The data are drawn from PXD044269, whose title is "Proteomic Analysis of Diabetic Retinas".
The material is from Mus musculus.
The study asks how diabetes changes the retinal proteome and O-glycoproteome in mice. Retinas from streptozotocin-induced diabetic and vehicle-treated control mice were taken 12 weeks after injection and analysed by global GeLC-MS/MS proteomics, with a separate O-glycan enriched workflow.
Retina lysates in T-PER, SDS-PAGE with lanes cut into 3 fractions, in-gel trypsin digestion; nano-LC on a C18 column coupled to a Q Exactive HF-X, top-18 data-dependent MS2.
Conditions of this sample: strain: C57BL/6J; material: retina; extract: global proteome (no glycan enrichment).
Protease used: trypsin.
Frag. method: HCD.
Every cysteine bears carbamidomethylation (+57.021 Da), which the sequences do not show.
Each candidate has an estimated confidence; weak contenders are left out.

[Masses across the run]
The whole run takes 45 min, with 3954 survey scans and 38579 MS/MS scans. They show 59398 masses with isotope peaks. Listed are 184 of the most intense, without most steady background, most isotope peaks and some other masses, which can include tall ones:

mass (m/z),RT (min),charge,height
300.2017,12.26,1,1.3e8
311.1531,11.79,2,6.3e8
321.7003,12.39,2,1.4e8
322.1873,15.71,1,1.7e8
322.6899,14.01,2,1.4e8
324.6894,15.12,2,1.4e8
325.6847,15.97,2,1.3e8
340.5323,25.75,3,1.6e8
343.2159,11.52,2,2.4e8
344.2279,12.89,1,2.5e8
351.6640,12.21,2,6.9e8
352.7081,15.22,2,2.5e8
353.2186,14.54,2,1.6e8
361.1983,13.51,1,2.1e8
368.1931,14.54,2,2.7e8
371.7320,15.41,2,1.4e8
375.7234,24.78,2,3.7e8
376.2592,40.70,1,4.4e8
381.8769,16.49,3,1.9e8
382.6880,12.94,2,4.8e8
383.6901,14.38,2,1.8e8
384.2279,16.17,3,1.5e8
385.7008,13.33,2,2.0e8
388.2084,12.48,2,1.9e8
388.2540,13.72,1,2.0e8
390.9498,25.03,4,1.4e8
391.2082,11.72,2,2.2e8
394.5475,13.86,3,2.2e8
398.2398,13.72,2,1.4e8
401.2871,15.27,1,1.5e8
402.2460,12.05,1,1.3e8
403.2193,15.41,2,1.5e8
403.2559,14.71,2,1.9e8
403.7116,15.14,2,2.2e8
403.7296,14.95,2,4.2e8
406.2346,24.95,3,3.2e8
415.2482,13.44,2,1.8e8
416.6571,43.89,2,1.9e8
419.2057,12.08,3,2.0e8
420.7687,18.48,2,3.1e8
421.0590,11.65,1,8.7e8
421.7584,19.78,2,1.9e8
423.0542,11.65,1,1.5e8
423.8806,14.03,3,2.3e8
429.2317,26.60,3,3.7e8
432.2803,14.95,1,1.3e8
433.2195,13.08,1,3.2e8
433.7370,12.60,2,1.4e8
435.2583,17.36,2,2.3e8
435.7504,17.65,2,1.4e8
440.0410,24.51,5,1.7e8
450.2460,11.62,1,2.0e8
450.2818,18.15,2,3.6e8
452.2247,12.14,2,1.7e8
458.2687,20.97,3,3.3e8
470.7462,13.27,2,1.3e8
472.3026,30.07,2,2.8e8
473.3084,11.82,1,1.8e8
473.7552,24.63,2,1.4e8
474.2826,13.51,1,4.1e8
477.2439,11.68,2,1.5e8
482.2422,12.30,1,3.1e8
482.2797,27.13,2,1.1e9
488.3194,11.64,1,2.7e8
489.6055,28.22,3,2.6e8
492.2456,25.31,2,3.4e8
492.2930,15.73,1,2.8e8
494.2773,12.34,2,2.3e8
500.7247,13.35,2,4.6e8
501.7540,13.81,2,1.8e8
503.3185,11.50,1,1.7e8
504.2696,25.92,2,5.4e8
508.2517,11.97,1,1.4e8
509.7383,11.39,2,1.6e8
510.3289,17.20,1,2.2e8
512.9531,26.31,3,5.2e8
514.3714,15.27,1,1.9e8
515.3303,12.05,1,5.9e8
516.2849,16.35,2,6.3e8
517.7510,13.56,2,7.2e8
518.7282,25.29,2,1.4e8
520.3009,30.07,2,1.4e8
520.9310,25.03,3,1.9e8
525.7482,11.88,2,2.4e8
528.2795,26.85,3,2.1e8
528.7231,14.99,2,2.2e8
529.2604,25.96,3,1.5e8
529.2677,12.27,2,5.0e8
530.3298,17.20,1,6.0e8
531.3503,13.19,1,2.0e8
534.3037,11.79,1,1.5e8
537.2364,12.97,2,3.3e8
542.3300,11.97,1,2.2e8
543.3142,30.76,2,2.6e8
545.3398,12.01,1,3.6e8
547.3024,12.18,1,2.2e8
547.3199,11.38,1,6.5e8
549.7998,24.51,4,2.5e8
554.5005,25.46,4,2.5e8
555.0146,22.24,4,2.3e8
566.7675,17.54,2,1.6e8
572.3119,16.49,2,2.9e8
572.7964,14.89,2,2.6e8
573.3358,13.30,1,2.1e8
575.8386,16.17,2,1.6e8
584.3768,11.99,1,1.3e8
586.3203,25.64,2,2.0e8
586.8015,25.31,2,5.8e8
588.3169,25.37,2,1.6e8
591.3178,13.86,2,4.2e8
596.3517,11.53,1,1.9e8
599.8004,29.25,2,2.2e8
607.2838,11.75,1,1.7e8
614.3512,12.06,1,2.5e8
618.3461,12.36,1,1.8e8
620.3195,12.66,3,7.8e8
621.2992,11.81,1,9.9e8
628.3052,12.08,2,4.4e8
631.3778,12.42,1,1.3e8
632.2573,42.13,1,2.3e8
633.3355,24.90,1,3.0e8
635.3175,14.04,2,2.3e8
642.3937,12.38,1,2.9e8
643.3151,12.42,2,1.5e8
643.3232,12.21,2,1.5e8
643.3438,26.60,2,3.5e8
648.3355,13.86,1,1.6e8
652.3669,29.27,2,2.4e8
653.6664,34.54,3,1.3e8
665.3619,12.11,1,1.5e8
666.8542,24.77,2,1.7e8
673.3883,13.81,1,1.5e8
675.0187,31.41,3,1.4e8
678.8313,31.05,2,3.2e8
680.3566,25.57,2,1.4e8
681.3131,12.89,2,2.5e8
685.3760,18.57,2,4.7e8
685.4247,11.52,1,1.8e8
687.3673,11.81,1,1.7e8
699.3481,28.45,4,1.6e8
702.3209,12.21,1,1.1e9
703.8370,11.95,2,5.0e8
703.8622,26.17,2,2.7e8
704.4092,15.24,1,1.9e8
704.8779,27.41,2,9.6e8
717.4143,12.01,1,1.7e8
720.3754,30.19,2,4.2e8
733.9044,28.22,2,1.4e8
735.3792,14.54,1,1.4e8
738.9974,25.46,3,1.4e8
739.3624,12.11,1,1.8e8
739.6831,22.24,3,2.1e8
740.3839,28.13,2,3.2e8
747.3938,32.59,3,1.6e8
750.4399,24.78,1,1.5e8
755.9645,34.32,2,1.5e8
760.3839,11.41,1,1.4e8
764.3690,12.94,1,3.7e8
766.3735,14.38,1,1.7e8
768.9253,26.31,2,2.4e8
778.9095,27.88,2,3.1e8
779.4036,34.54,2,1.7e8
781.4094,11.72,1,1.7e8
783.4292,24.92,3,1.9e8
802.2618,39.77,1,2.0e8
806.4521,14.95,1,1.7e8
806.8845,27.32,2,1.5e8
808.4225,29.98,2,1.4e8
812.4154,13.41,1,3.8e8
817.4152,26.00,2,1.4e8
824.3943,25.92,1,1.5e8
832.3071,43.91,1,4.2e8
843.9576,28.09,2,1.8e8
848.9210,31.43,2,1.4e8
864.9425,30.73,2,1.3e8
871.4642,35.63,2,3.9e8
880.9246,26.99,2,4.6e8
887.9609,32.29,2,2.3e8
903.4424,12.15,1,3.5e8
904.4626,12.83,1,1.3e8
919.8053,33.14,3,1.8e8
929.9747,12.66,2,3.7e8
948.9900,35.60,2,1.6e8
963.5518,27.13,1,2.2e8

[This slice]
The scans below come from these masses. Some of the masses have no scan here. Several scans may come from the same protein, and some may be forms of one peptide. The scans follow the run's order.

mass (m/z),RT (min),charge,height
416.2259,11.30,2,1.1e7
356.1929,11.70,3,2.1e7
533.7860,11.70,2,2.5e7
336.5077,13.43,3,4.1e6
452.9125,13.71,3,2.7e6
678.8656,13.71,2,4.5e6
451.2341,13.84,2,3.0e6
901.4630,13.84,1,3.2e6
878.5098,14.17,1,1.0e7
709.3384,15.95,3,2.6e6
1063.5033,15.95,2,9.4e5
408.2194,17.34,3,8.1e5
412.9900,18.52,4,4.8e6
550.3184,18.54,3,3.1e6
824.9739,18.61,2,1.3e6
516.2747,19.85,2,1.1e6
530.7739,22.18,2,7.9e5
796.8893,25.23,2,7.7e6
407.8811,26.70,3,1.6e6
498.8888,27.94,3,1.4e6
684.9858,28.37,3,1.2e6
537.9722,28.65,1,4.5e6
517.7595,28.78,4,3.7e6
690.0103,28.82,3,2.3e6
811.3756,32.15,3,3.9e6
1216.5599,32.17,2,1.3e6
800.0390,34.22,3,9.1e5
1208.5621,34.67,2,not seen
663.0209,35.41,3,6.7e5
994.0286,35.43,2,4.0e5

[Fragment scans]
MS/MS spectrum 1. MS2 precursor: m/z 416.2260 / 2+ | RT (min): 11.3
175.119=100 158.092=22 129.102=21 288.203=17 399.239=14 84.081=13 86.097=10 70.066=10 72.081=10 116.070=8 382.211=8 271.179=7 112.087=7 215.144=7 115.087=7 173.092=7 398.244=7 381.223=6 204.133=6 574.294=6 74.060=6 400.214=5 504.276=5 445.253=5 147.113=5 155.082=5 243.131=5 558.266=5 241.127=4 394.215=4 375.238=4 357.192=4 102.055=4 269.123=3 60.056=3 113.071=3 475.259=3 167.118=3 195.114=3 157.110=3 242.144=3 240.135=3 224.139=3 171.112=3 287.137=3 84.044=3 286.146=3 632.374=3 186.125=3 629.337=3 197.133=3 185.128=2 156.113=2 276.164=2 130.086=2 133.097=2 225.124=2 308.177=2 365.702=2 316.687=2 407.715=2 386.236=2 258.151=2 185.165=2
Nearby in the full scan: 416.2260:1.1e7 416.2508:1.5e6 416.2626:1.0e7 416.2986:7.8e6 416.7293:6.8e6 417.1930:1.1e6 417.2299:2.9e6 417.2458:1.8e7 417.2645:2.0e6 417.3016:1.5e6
Fragment assignments: 175.119 is y1+, 158.092 is y1-NH3+, 72.081 is V immonium, 112.087 is R-NH3 immonium, 574.294 is y5+, 74.060 is a1+, 445.253 is y4+, 558.266 is b5+, 241.127 is b2-NH3+, 357.192 is y6-NH3++, 102.055 is E immonium, 157.110 is y1-H2O+, 84.044 is E-H2O immonium, 365.702 is y6++, 407.715 is precursor-NH3++, 258.151 is b2+
Candidates:
* TREGNVR, 0.99
From: Guanine nucleotide-binding protein G(I)/G(S)/G(T) subunit beta-1 (Gnb1, P62874) (or a close relative)

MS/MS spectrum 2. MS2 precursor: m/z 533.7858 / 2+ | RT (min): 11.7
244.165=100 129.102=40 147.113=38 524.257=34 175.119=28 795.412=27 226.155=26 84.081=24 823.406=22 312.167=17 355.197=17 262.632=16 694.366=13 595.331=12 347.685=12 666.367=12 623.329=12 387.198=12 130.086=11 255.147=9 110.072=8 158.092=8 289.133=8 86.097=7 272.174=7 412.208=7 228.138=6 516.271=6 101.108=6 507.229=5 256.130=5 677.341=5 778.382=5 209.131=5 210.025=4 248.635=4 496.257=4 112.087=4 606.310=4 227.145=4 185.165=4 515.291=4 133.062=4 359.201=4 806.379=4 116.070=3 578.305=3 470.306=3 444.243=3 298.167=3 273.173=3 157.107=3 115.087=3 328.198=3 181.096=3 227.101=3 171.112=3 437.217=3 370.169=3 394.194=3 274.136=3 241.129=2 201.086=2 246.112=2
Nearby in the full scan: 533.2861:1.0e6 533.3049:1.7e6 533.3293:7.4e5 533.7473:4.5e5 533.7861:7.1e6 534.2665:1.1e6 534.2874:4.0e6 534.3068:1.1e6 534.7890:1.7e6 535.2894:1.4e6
Fragment assignments: 244.165 is y2+, 129.102 is y1-H2O+, 147.113 is y1+, 524.257 is b4+, 795.412 is a7+, 226.155 is y2-H2O+, 84.081 is K-NH3 immonium, 823.406 is b7+, 312.167 is b5++, 355.197 is y3-H2O+, 262.632 is b4++, 694.366 is b6+, 595.331 is a5+, 347.685 is b6++, 666.367 is a6+, 623.329 is b5+, 387.198 is b3+, 130.086 is y1-NH3+, 110.072 is H immonium, 412.208 is b7++, 101.108 is K immonium, 507.229 is b4-NH3+, 677.341 is b6-NH3+, 112.087 is R-NH3 immonium, 359.201 is a3+, 806.379 is b7-NH3+, 444.243 is y4+, 227.101 is int(EP), 171.112 is int(VA), 437.217 is int(EHVA), 370.169 is b3-NH3+, 241.129 is b2-NH3+, 201.086 is int(AE)
Candidates:
* RTEHVAEPK, 0.99
From: Protein MGARP (Mgarp, Q8VI64)

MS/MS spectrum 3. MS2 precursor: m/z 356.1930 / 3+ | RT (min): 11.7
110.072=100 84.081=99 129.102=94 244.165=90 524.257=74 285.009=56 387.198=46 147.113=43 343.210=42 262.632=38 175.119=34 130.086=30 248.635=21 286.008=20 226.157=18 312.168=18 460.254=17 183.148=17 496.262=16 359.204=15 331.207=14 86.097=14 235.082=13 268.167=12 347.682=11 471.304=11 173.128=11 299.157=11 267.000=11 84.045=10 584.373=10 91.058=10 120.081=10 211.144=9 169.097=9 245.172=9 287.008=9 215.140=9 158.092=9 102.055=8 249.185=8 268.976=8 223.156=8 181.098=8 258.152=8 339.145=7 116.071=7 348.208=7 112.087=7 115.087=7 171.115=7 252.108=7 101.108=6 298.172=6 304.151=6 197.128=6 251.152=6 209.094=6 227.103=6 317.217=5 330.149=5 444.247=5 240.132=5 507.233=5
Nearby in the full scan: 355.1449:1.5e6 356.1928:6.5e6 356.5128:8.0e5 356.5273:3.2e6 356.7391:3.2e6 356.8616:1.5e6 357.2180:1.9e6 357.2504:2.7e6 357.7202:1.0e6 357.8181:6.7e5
Same neutral mass as scan 2, at another charge and at about the same time. The peaks in common include scan 2's b3+, b4+, b4++, b5++, b6++, y1+, y2+ and y4+.
Fragment assignments: 110.072 is H immonium, 84.081 is K-NH3 immonium, 129.102 is y1-H2O+, 244.165 is y2+, 524.257 is b4+, 387.198 is b3+, 147.113 is y1+, 262.632 is b4++, 130.086 is y1-NH3+, 226.157 is y2-H2O+, 312.168 is b5++, 496.262 is a4+, 359.204 is a3+, 347.682 is b6++, 84.045 is E-H2O immonium, 102.055 is E immonium, 112.087 is R-NH3 immonium, 101.108 is K immonium, 444.247 is y4+, 507.233 is b4-NH3+
Candidates:
* RTEHVAEPK, 0.99
From: Protein MGARP (Mgarp, Q8VI64)

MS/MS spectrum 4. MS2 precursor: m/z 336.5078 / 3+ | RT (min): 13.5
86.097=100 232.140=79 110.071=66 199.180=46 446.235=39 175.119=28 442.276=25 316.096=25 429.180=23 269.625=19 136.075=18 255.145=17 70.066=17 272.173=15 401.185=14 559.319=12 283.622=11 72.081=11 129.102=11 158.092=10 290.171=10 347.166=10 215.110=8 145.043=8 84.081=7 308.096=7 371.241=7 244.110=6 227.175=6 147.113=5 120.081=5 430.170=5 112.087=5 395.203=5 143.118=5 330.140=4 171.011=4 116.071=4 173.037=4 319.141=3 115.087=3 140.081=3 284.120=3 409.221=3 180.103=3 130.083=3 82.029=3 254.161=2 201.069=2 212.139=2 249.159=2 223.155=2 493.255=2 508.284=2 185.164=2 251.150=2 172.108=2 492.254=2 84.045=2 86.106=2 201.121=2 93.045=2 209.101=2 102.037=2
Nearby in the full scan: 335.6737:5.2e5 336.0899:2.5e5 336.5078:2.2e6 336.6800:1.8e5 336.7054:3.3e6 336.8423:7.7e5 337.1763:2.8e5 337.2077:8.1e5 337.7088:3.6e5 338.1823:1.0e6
Fragment assignments: 86.097 is L/I immonium, 110.071 is H immonium, 175.119 is y1+, 442.276 is y4+, 316.096 is b3+, 429.180 is b4+, 255.145 is y2-NH3+, 70.066 is P immonium, 272.173 is y2+, 401.185 is a4+, 283.622 is b5++, 72.081 is V immonium, 158.092 is y1-NH3+, 290.171 is y5++, 371.241 is y3+, 112.087 is R-NH3 immonium, 319.141 is b6++, 254.161 is y2-H2O+, 201.069 is b2-H2O+, 223.155 is int(LH-CO), 251.150 is int(LH), 209.101 is int(HA)
Candidates:
* M(ox)AD(-h2o)LHAVPR, 0.80
From: Dihydropyrimidinase-related protein 3 (Dpysl3, Q62188), if the peptide is right

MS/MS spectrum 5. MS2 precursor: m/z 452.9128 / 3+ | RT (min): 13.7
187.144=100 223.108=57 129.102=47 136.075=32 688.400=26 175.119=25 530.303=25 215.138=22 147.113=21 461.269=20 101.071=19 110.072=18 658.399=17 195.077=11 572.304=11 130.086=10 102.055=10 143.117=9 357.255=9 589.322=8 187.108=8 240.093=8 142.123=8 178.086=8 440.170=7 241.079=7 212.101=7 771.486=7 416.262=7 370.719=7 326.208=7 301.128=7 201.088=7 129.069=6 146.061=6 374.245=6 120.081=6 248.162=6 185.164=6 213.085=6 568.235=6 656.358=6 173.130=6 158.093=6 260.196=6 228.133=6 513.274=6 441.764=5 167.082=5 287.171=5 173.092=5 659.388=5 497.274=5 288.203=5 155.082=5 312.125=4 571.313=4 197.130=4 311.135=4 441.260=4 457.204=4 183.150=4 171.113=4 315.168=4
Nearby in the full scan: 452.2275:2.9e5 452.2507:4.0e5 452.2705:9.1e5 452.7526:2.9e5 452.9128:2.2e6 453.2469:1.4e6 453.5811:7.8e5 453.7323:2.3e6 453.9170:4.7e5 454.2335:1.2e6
Fragment assignments: 175.119 is y1+, 530.303 is y4+, 101.071 is a1+, 658.399 is y5+, 102.055 is E immonium, 241.079 is b2-NH3+, 771.486 is y6+, 416.262 is y3+, 568.235 is b5-H2O+, 158.093 is y1-NH3+, 513.274 is y4-NH3+, 441.764 is y7-NH3++, 288.203 is y2+, 311.135 is b3-H2O+
Candidates:
* QEAEQLKNQIR, 0.99
From: Guanine nucleotide-binding protein G(I)/G(S)/G(T) subunit beta-1 (Gnb1, P62874)

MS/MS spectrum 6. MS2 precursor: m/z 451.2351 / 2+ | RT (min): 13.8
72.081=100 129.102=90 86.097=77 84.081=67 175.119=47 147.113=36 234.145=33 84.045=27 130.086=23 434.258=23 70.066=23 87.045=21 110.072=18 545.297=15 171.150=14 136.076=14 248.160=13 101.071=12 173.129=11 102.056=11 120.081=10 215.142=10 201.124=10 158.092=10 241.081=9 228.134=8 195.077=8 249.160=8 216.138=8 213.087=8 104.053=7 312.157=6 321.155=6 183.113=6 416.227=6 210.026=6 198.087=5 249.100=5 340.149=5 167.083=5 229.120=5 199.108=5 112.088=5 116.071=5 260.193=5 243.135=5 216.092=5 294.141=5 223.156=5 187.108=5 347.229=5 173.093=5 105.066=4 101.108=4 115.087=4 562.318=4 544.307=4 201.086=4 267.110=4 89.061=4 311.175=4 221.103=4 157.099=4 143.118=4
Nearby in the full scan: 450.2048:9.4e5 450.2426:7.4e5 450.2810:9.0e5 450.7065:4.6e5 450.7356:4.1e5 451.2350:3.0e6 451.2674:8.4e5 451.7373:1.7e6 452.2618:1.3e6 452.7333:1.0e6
Fragment assignments: 72.081 is V immonium, 129.102 is y1-H2O+, 86.097 is L/I immonium, 84.081 is K-NH3 immonium, 147.113 is y1+, 234.145 is y2+, 84.045 is a1+, 130.086 is y1-NH3+, 434.258 is y4+, 545.297 is y5-NH3+, 101.071 is Q immonium, 173.129 is int(SL-CO), 102.056 is E immonium, 201.124 is int(SL), 241.081 is b2+, 228.134 is int(VQ), 213.087 is a2+, 312.157 is a3+, 183.113 is int(SL-H2O), 340.149 is b3+, 229.120 is int(EV), 347.229 is y3+, 101.108 is K immonium, 562.318 is y5+, 544.307 is y5-H2O+
Candidates:
* (pyro)-QEVQSLSK, 0.99
From: Dihydropyrimidinase-related protein 3 (Dpysl3, Q62188)

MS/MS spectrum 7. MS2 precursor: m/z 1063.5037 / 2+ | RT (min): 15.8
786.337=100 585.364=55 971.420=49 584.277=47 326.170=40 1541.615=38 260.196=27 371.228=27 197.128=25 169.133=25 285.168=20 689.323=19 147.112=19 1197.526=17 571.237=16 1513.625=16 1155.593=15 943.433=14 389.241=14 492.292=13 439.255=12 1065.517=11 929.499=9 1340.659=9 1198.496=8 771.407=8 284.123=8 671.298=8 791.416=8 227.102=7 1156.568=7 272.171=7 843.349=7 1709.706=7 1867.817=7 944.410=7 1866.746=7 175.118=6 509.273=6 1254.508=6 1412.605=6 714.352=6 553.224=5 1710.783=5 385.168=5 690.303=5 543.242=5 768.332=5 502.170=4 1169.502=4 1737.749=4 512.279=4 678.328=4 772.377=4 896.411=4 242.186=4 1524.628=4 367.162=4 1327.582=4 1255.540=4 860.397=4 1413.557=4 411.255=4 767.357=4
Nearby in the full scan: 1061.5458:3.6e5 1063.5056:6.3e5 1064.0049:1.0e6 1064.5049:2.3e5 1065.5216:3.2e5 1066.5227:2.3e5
Fragment assignments: 786.337 is b8+, 585.364 is y5+, 971.420 is b10+, 584.277 is b6+, 326.170 is int(EPV), 260.196 is y2+, 371.228 is y3-H2O+, 197.128 is int(PV), 169.133 is int(PV-CO), 285.168 is b3+, 147.112 is y1+, 1197.526 is b12+, 571.237 is int(PEGTGE), 1155.593 is y11+, 389.241 is y3+, 439.255 is int(PVEL), 929.499 is y9+, 1340.659 is y13+, 284.123 is int(PEG), 671.298 is b7+, 227.102 is int(PE), 843.349 is b9+, 1412.605 is b15+, 768.332 is b8-H2O+, 1737.749 is b18+, 242.186 is y2-H2O+, 1524.628 is b16-NH3+, 860.397 is b18-H2O++
Candidates:
* GARPSDSN(deam)GQPEGTGEPVELK, 0.99
From: Lens fiber major intrinsic protein (Mip, P51180)

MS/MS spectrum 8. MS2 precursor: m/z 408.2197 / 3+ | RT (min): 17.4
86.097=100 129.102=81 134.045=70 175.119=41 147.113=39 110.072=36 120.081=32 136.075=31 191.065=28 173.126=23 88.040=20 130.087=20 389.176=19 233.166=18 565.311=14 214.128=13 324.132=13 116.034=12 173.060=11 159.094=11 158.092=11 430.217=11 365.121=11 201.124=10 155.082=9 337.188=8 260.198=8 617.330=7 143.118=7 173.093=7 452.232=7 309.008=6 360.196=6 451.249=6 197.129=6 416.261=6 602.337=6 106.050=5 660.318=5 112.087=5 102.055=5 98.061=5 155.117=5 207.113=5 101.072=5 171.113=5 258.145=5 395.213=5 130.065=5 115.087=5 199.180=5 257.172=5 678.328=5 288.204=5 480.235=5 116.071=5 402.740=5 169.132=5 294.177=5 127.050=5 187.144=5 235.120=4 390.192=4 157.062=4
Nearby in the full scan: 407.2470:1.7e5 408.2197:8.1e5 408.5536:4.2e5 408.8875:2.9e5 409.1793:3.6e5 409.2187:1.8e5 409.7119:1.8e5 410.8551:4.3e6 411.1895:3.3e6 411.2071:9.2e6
Fragment assignments: 86.097 is L/I immonium, 134.045 is y1+, 110.072 is H immonium, 191.065 is y2+, 88.040 is D immonium, 565.311 is b5+, 324.132 is int(GEH), 116.034 is y1-H2O+, 360.196 is b7++, 451.249 is b9-H2O++, 102.055 is E immonium, 258.145 is int(GLS)
Candidates:
* IKGEHPGLSIGD, 0.60
From: High mobility group protein B1 (Hmgb1, P63158), if the peptide is right

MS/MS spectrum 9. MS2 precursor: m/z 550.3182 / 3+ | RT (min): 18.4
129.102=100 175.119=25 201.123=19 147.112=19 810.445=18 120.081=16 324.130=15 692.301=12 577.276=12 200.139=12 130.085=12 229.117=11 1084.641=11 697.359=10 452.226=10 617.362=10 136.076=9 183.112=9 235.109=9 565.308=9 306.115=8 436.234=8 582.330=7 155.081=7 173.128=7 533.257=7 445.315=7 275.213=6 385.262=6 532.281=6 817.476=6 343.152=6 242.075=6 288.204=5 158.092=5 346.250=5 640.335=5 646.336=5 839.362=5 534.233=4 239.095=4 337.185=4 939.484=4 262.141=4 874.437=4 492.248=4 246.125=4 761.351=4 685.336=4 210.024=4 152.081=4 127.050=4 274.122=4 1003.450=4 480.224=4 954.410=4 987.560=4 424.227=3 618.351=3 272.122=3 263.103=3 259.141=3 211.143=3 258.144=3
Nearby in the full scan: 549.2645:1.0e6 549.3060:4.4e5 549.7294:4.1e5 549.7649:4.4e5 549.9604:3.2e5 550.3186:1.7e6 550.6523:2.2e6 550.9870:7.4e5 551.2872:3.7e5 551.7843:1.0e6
Fragment assignments: 129.102 is y1-H2O+, 147.112 is y1+, 130.085 is y1-NH3+, 1084.641 is y11+, 617.362 is y6+, 565.308 is b5+, 445.315 is y4+, 275.213 is y2+, 817.476 is y8+, 346.250 is y3+
Candidates:
* IKGEHPGLSIGDVAKK, 0.90
From: High mobility group protein B1 (Hmgb1, P63158)

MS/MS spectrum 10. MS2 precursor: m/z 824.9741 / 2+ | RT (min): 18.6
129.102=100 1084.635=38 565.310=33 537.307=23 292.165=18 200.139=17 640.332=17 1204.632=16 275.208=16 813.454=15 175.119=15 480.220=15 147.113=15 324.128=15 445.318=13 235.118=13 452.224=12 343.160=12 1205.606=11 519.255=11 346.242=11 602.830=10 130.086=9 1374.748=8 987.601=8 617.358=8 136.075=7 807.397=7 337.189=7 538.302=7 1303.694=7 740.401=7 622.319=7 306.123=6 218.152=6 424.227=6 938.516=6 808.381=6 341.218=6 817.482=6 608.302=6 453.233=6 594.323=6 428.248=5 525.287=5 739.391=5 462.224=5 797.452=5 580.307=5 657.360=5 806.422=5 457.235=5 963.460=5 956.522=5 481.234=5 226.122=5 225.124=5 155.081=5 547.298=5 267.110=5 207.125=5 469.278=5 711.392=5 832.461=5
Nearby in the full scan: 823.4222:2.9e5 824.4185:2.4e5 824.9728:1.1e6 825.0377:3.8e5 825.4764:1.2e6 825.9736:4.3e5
Same neutral mass as scan 9, at another charge and at about the same time. Recurring here: scan 9's b5+, y1+, y2+, y3+, y4+, y6+, y8+ and y11+.
Fragment assignments: 129.102 is y1-H2O+, 1084.635 is y11+, 565.310 is b5+, 1204.632 is b12+, 275.208 is y2+, 147.113 is y1+, 324.128 is int(GEH), 445.318 is y4+, 452.224 is int(KGEH), 343.160 is int(GDVA), 346.242 is y3+, 602.830 is b12++, 130.086 is y1-NH3+, 1374.748 is b14+, 987.601 is y10+, 617.358 is y6+, 1303.694 is b13+, 817.482 is y8+, 428.248 is b4+, 547.298 is b5-H2O+, 832.461 is b8+
Candidates:
* IKGEHPGLSIGDVAKK, 0.99
From: High mobility group protein B1 (Hmgb1, P63158)

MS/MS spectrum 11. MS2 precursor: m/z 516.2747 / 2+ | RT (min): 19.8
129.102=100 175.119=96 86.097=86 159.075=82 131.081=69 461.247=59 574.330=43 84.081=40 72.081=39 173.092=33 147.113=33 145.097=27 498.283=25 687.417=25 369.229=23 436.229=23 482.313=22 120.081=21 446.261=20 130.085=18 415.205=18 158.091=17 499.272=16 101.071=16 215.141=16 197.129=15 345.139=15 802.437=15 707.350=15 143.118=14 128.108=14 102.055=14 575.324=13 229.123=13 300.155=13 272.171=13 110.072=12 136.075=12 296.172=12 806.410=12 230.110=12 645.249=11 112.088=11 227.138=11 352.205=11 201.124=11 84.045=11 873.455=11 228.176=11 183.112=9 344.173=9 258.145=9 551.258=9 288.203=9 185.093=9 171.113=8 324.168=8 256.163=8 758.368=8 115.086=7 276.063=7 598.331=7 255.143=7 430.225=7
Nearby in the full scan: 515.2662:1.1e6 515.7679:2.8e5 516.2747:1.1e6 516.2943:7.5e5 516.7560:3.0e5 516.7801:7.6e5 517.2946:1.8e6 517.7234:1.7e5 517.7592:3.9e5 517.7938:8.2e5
Fragment assignments: 175.119 is y1+, 86.097 is L/I immonium, 159.075 is b2+, 131.081 is a2+, 461.247 is y4+, 574.330 is y5+, 687.417 is y6+, 158.091 is y1-NH3+, 101.071 is Q immonium, 345.139 is b4+, 802.437 is y7+, 300.155 is int(ADL), 230.110 is b3+, 112.088 is R-NH3 immonium, 84.045 is Q-NH3 immonium
Candidates:
* SAADLISQAR, 0.90
From: Dihydropyrimidinase-related protein 3 (Dpysl3, Q62188)

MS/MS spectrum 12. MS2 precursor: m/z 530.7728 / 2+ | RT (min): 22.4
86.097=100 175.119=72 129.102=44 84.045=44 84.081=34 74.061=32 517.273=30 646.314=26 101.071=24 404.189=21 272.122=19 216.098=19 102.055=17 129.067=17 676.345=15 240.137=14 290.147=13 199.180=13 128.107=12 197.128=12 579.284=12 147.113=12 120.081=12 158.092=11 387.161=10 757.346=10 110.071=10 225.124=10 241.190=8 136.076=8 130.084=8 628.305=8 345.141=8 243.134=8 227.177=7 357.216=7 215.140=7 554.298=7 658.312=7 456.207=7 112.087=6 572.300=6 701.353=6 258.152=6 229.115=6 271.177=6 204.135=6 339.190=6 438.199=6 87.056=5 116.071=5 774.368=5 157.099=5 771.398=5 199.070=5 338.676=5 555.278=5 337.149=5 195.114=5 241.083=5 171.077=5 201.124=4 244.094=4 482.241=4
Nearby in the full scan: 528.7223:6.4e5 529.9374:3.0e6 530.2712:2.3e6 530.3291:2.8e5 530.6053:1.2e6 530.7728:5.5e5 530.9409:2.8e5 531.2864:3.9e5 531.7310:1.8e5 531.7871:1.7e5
Fragment assignments: 86.097 is L/I immonium, 175.119 is y1+, 84.081 is K-NH3 immonium, 517.273 is y4+, 290.147 is y2+, 158.092 is y1-NH3+, 658.312 is b7+, 456.207 is b5-NH3+, 112.087 is R-NH3 immonium, 271.177 is b3+, 87.056 is N immonium, 771.398 is b8+
Candidates:
* KAASDANLDR, 0.85
From: Coiled-coil domain containing 28A (Ccdc28a, Q8CEI3)
Further peaks fit a co-eluting peptide: TNEKVELQELNDR (3+), giving 216.098 is b2+, 345.141 is b3+, 404.189 is y3+, 572.300 is b5+, 646.314 is y5+, 774.368 is y6+

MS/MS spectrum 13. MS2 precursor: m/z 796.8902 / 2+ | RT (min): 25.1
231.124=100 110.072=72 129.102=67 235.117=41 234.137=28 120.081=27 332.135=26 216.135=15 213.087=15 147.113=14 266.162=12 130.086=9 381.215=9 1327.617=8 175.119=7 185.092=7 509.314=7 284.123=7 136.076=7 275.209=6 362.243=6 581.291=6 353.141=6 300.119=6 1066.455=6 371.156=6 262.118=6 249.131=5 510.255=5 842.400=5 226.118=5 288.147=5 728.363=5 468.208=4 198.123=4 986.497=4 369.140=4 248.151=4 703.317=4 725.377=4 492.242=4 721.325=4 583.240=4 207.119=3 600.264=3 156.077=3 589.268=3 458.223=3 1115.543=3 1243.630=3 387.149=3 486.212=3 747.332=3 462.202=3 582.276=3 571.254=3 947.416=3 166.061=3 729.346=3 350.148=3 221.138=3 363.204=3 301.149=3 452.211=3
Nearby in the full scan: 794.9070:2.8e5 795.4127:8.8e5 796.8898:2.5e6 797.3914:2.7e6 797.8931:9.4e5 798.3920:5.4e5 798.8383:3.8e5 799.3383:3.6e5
Fragment assignments: 110.072 is H immonium, 129.102 is y1-H2O+, 235.117 is b2+, 120.081 is F immonium, 332.135 is b3-H2O+, 147.113 is y1+, 130.086 is y1-NH3+, 509.314 is y4+, 284.123 is int(PDA), 275.209 is y2+, 362.243 is y3+, 1066.455 is b10-H2O+, 371.156 is int(PDAS), 728.363 is y13++, 986.497 is y8+, 703.317 is b7-H2O+, 725.377 is y6+, 721.325 is b7+, 589.268 is b6-H2O+, 1243.630 is y11+, 350.148 is b3+, 363.204 is int(FSK), 301.149 is int(SVN)
Candidates:
* HPDASVNFSEFSKK, 0.60
* KHPDSSVNFAEFSK, 0.40
From: High mobility group protein B1 (Hmgb1, P63158), if the peptide is right

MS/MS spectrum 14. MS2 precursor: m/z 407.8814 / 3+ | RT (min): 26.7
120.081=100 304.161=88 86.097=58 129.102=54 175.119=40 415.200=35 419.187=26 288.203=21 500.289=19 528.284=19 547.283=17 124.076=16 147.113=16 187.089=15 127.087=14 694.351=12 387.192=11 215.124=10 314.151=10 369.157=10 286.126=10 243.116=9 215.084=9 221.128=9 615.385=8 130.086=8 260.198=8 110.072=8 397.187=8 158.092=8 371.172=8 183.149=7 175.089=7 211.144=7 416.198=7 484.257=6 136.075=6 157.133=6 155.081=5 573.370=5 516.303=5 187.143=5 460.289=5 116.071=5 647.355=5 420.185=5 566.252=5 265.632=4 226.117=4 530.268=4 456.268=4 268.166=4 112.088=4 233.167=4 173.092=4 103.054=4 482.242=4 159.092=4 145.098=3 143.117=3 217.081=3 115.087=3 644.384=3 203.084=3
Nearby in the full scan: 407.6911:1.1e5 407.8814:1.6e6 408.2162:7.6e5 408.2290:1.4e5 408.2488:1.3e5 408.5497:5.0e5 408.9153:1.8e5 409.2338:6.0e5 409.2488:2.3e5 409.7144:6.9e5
Fragment assignments: 120.081 is F immonium, 304.161 is y2+, 86.097 is L/I immonium, 175.119 is y1+, 415.200 is b4+, 419.187 is y3+, 500.289 is a5+, 528.284 is b5+, 547.283 is y4+, 127.087 is int(AT(-h2o)-CO), 694.351 is y5+, 314.151 is b3-H2O+, 243.116 is b2-H2O+, 397.187 is b4-H2O+, 158.092 is y1-NH3+, 155.081 is int(AT(-h2o)), 265.632 is y4-NH3++, 268.166 is b3-CH4SO+, 112.088 is R-NH3 immonium
Candidates:
* M(ox)LAT(-h2o)LFKDER, 0.45
From: COP9 signalosome complex subunit 4 (Cops4, O88544), if the peptide is right

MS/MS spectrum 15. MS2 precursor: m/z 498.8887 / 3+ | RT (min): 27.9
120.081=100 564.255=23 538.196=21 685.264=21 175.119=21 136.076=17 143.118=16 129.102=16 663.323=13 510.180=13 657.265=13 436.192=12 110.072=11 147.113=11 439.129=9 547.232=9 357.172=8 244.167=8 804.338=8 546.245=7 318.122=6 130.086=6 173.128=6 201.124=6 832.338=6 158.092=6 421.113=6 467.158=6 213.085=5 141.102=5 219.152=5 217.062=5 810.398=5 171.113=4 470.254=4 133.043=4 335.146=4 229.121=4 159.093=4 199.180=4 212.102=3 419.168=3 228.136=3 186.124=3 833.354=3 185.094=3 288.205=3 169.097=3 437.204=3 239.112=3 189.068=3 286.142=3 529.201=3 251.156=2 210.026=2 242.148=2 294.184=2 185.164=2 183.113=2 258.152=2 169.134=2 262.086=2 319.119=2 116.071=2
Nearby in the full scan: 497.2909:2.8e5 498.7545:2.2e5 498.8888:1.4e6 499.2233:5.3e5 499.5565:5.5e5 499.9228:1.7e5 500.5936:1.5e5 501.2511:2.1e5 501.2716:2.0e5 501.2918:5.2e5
Fragment assignments: 120.081 is F immonium, 564.255 is y4+, 538.196 is b5+, 685.264 is b6+, 175.119 is y1+, 136.076 is Y immonium, 663.323 is y5+, 657.265 is a6+, 436.192 is y3+, 547.232 is y4-NH3+, 804.338 is a7+, 546.245 is y4-H2O+, 318.122 is y2-NH3+, 832.338 is b7+, 158.092 is y1-NH3+, 467.158 is b4+, 217.062 is b2+, 810.398 is y6+, 133.043 is C(cam) immonium, 335.146 is y2+, 419.168 is y3-NH3+, 228.136 is int(VQ), 189.068 is a2+, 262.086 is int(TC)
Candidates:
* M(ox)S(-h2o)SYAFFVQTCR, 0.70
* M(ox)SS(-h2o)YAFFVQTCR, 0.20
From: High mobility group protein B1 (Hmgb1, P63158) (or a close relative)

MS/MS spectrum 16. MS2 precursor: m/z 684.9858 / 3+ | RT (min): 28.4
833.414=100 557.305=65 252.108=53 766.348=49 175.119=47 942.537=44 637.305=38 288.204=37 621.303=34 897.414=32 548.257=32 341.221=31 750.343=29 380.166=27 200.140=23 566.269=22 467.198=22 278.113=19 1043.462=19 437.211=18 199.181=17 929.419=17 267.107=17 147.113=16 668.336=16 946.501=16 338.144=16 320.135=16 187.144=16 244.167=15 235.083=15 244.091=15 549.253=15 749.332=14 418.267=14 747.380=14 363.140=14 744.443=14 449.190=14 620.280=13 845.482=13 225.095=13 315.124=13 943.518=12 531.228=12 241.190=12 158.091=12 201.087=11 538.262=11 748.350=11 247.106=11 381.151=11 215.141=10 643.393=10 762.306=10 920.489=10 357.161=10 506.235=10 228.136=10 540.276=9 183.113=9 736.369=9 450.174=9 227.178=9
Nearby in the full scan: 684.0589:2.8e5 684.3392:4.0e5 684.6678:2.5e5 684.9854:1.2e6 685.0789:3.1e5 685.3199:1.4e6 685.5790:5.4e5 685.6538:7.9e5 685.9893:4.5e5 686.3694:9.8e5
Fragment assignments: 833.414 is y7-CH4SO+, 557.305 is y5-CH4SO+, 252.108 is b2+, 766.348 is b7+, 175.119 is y1+, 637.305 is b6+, 288.204 is y2+, 621.303 is y5+, 897.414 is y7+, 548.257 is b5-H2O+, 750.343 is y6+, 380.166 is b3+, 200.140 is int(NI-CO), 566.269 is b5+, 467.198 is b4+, 278.113 is int(YN), 1043.462 is b9+, 929.419 is b8+, 946.501 is y8-CH4SO+, 235.083 is b2-NH3+, 749.332 is b7-NH3+, 363.140 is b3-NH3+, 449.190 is b4-H2O+, 620.280 is b6-NH3+, 225.095 is b4-H2O++, 158.091 is y1-NH3+, 201.087 is int(AE), 538.262 is int(YNIF), 748.350 is b7-H2O+, 228.136 is int(NI), 450.174 is b4-NH3+
Candidates:
* NHQSVAEYNIFEGM(ox)ELR, 0.99
From: Dihydropyrimidinase-related protein 3 (Dpysl3, Q62188)

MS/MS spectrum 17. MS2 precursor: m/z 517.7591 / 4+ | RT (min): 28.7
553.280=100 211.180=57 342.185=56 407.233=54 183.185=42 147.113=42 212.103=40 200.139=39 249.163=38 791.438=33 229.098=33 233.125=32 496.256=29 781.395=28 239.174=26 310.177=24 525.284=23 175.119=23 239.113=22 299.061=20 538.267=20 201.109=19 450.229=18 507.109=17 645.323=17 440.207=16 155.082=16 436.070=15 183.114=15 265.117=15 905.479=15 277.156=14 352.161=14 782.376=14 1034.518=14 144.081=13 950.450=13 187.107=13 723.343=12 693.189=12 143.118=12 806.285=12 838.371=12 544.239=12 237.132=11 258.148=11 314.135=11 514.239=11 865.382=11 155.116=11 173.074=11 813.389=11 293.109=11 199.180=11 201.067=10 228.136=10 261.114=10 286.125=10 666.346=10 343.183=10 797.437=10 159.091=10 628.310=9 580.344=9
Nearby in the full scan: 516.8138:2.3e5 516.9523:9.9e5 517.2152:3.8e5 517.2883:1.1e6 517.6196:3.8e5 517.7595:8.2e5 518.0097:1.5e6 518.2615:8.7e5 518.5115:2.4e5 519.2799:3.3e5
Fragment assignments: no assignments
Candidates: unknown

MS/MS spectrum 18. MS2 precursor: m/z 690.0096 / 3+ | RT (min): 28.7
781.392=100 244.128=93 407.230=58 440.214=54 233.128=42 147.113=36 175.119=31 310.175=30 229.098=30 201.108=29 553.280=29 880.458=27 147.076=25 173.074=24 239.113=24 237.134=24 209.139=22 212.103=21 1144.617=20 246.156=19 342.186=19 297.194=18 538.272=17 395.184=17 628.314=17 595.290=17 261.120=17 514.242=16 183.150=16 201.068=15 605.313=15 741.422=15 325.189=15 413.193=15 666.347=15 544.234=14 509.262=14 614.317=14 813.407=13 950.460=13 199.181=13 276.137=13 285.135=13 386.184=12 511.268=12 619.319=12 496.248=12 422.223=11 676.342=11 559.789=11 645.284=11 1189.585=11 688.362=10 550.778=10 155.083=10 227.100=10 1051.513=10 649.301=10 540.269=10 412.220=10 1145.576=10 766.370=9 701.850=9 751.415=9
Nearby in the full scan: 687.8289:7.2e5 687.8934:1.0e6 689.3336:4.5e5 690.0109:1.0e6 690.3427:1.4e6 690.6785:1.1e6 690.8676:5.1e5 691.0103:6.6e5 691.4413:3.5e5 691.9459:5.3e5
Fragment assignments: no assignments
Candidates: no peptide assigned

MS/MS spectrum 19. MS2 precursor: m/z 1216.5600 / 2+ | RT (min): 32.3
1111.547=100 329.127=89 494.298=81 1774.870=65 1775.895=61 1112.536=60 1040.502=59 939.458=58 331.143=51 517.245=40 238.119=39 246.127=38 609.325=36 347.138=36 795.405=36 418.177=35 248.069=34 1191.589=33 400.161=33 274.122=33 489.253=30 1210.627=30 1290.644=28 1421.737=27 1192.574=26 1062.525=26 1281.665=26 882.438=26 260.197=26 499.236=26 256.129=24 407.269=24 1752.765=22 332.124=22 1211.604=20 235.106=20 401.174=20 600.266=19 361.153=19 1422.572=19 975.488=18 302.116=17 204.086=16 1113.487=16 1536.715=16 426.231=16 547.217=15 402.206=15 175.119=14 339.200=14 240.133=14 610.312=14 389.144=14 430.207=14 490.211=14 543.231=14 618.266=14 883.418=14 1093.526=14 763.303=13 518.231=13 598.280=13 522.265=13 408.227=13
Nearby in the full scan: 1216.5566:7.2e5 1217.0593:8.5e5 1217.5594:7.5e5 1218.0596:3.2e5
Fragment assignments: 1111.547 is y10+, 329.127 is b3-H2O+, 494.298 is y4+, 1040.502 is y9+, 939.458 is y8+, 331.143 is int(CLG), 517.245 is b5+, 609.325 is y5+, 347.138 is b3+, 795.405 is y6+, 418.177 is int(SCLG), 489.253 is a5+, 882.438 is y7+, 260.197 is y2+, 499.236 is b5-H2O+, 407.269 is y3+, 361.153 is int(SCL), 389.144 is int(SWD), 1093.526 is y10-H2O+
Candidates:
* VSCLGVTDDGM(ox)AVATGSWDSFLK, 0.99
From: Guanine nucleotide-binding protein G(I)/G(S)/G(T) subunit beta-1 (Gnb1, P62874) (or a close relative)

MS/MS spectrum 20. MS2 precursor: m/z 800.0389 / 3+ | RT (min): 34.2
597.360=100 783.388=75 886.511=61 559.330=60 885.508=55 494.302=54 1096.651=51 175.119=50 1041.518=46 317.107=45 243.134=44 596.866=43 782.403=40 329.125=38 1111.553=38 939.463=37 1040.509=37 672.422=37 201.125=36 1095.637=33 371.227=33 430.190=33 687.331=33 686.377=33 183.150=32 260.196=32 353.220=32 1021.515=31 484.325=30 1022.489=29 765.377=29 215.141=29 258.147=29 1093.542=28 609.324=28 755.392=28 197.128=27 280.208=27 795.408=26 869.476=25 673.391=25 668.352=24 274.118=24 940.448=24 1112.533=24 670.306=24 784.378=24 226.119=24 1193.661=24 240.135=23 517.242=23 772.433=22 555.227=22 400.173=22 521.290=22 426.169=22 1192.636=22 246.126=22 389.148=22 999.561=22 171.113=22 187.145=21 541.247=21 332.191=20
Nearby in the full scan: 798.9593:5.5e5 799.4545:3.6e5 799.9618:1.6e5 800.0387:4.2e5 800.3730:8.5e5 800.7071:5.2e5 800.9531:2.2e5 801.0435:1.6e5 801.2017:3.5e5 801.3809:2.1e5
Fragment assignments: 494.302 is y4+, 1041.518 is y9+ 13C, 329.125 is b3-H2O+, 1111.553 is y10+, 939.463 is y8+, 1040.509 is y9+, 260.196 is y2+, 1022.489 is y9-H2O+, 1093.542 is y10-H2O+, 609.324 is y5+, 795.408 is y6+, 517.242 is b5+
Candidates:
* VSCLGVTDD(-h2o)GMAVATGSWDSFLK, 0.15
* VSCLGVTD(-h2o)DGMAVATGSWDSFLK, 0.15
* VSCLGVT(-h2o)DDGMAVATGSWDSFLK, 0.10
From: Guanine nucleotide-binding protein G(I)/G(S)/G(T) subunit beta-1 (Gnb1, P62874) (or a close relative), if the peptide is right

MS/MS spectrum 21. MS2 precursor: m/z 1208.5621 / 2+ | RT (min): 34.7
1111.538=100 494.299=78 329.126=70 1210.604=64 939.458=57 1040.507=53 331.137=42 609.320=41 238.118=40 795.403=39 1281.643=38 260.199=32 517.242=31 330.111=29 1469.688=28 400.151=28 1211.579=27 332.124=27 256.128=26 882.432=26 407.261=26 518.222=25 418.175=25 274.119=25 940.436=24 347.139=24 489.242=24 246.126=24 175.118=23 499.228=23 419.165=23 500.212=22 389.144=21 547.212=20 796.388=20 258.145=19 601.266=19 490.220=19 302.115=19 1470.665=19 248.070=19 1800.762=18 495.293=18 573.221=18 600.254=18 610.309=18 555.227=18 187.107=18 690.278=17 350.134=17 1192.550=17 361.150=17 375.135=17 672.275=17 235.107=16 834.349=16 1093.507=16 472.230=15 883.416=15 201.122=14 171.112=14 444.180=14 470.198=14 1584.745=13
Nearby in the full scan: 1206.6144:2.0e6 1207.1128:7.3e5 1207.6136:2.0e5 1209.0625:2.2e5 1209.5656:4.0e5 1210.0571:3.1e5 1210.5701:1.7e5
Relative to scan 19, this peptide measures about 16.00 Da lighter. The peaks in common include that scan's y3+, y4+, y5+, y6+, y7+, y8+, y9+ and y10+.
Fragment assignments: 1111.538 is y10+, 494.299 is y4+, 329.126 is b3-H2O+, 1210.604 is y11+, 939.458 is y8+, 1040.507 is y9+, 331.137 is int(GSW), 609.320 is y5+, 795.403 is y6+, 1281.643 is y12+, 260.199 is y2+, 517.242 is b5+, 1469.688 is y14+, 332.124 is int(DSF-H2O), 882.432 is y7+, 407.261 is y3+, 418.175 is int(SCLG), 274.119 is int(CL), 347.139 is b3+, 246.126 is int(CL-CO), 499.228 is b5-H2O+, 389.144 is int(SWD), 258.145 is int(GVT), 248.070 is int(SC), 187.107 is b2+, 350.134 is int(DSF), 361.150 is int(SCL), 375.135 is int(DGMA), 235.107 is int(SF), 201.122 is int(VT), 171.112 is int(LG), 1584.745 is y15+
Candidates:
* VSCLGVTDDGMAVATGSWDSFLK, 0.99
From: Guanine nucleotide-binding protein G(I)/G(S)/G(T) subunit beta-1 (Gnb1, P62874) (or a close relative)

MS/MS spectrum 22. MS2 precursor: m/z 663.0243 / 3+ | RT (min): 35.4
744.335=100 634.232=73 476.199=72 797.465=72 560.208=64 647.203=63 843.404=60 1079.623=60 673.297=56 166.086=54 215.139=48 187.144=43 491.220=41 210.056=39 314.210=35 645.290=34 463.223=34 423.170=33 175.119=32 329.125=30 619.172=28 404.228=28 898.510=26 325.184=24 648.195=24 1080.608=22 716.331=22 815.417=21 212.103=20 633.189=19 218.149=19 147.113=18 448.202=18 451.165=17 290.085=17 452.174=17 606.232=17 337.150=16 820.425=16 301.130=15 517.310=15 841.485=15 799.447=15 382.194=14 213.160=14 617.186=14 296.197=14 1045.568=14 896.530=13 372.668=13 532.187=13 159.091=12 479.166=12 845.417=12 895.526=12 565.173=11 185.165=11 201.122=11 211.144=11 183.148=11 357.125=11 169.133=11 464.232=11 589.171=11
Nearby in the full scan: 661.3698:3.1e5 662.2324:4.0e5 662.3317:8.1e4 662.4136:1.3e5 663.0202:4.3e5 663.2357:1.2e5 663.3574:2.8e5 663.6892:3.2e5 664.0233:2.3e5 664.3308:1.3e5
Fragment assignments: 744.335 is b7+, 560.208 is b5+, 843.404 is b8+, 673.297 is b6+, 404.228 is y3+, 898.510 is y8+, 325.184 is int(PNL), 218.149 is y2+, 147.113 is y1+, 517.310 is y4+, 841.485 is y7+, 1045.568 is y9+, 159.091 is W immonium, 201.122 is y2-NH3+
Candidates:
* M(ox)T(-h2o)NTNLAVVFGPNLLWAK, 0.45
* M(ox)TNT(-h2o)NLAVVFGPNLLWAK, 0.45
From: Rho GTPase-activating protein 1 (Arhgap1, Q5FWK3)

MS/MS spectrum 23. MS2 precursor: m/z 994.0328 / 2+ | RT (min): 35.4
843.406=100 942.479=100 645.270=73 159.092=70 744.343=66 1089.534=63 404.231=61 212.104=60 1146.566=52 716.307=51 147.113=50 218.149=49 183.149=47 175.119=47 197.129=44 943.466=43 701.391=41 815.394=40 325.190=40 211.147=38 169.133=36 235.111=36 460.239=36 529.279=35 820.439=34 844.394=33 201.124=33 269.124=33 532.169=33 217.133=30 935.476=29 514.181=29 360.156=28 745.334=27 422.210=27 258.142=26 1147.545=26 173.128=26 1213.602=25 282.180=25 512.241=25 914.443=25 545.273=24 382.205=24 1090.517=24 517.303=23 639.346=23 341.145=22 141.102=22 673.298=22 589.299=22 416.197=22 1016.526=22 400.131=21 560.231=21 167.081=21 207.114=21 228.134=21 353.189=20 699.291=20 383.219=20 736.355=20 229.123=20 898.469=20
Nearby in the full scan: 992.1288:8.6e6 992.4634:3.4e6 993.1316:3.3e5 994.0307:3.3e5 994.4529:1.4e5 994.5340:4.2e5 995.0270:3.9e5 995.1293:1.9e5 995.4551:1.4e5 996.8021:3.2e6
Fragment assignments: 843.406 is b8+, 942.479 is b9+, 159.092 is W immonium, 744.343 is b7+, 1089.534 is b10+, 404.231 is y3+, 1146.566 is b11+, 147.113 is y1+, 218.149 is y2+, 325.190 is int(PNL), 201.124 is y2-NH3+, 269.124 is int(GPN), 517.303 is y4+, 673.298 is b6+, 416.197 is int(FGPN), 167.081 is b2-CH4SO+
Candidates:
* M(ox)T(-h2o)NTNLAVVFGPNLLWAK, 0.40
* M(ox)TNT(-h2o)NLAVVFGPNLLWAK, 0.40
From: Rho GTPase-activating protein 1 (Arhgap1, Q5FWK3)

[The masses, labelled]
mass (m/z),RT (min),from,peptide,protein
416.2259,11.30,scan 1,TREGNVR,Gnb1 (or a close relative)
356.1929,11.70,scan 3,RTEHVAEPK,Mgarp
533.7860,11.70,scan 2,RTEHVAEPK,Mgarp
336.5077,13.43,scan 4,M(ox)AD(-h2o)LHAVPR (uncertain),"Dpysl3, if the peptide is right"
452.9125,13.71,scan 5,QEAEQLKNQIR,Gnb1
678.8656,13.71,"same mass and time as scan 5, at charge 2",QEAEQLKNQIR,Gnb1
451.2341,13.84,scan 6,(pyro)-QEVQSLSK,Dpysl3
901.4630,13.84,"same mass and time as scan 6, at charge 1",(pyro)-QEVQSLSK,Dpysl3
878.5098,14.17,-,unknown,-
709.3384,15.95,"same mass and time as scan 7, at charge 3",GARPSDSN(deam)GQPEGTGEPVELK,Mip
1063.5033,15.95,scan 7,GARPSDSN(deam)GQPEGTGEPVELK,Mip
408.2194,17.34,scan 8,IKGEHPGLSIGD (uncertain),"Hmgb1, if the peptide is right"
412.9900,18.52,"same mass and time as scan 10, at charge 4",IKGEHPGLSIGDVAKK,Hmgb1
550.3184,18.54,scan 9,IKGEHPGLSIGDVAKK,Hmgb1
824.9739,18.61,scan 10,IKGEHPGLSIGDVAKK,Hmgb1
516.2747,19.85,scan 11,SAADLISQAR,Dpysl3
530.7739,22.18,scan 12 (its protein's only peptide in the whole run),KAASDANLDR,Ccdc28a (rests on one peptide)
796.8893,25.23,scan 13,HPDASVNFSEFSKK (uncertain),"Hmgb1, if the peptide is right"
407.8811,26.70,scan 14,M(ox)LAT(-h2o)LFKDER (only a guess),"Cops4, if the peptide is right"
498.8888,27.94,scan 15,M(ox)S(-h2o)SYAFFVQTCR (site uncertain),Hmgb1 (or a close relative)
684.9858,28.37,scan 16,NHQSVAEYNIFEGM(ox)ELR,Dpysl3
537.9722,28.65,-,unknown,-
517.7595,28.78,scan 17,unknown,-
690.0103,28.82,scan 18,unknown,-
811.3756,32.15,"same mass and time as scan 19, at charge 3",VSCLGVTDDGM(ox)AVATGSWDSFLK,Gnb1 (or a close relative)
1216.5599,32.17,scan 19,VSCLGVTDDGM(ox)AVATGSWDSFLK,Gnb1 (or a close relative)
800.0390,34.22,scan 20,VSCLGVTDD(-h2o)GMAVATGSWDSFLK (only a guess),"Gnb1 (or a close relative), if the peptide is right"
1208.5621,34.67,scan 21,VSCLGVTDDGMAVATGSWDSFLK,Gnb1 (or a close relative)
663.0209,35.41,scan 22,M(ox)T(-h2o)NTNLAVVFGPNLLWAK (site uncertain),Arhgap1
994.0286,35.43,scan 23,M(ox)T(-h2o)NTNLAVVFGPNLLWAK (site uncertain),Arhgap1

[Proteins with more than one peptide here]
- Scans 1, 5, 19 and 21: 3 peptides of Guanine nucleotide-binding protein G(I)/G(S)/G(T) subunit beta-1 (Gnb1, P62874). These scans cover residues 9-19, 128-134 and 315-337 of its 340 residues. 2 of the peptides could also come from a close relative. Scan 20 may belong here too.
- Scans 6, 11 and 16: 3 peptides of Dihydropyrimidinase-related protein 3 (Dpysl3, Q62188). These scans cover residues 150-157, 259-268 and 424-440 of its 570 residues. Scan 4 may belong here too.
- Scans 9, 10 and 15: 2 peptides of High mobility group protein B1 (Hmgb1, P63158). These scans cover residues 13-24 and 113-128 of its 215 residues. 1 of the peptides could also come from a close relative. Scans 8 and 13 may belong here too.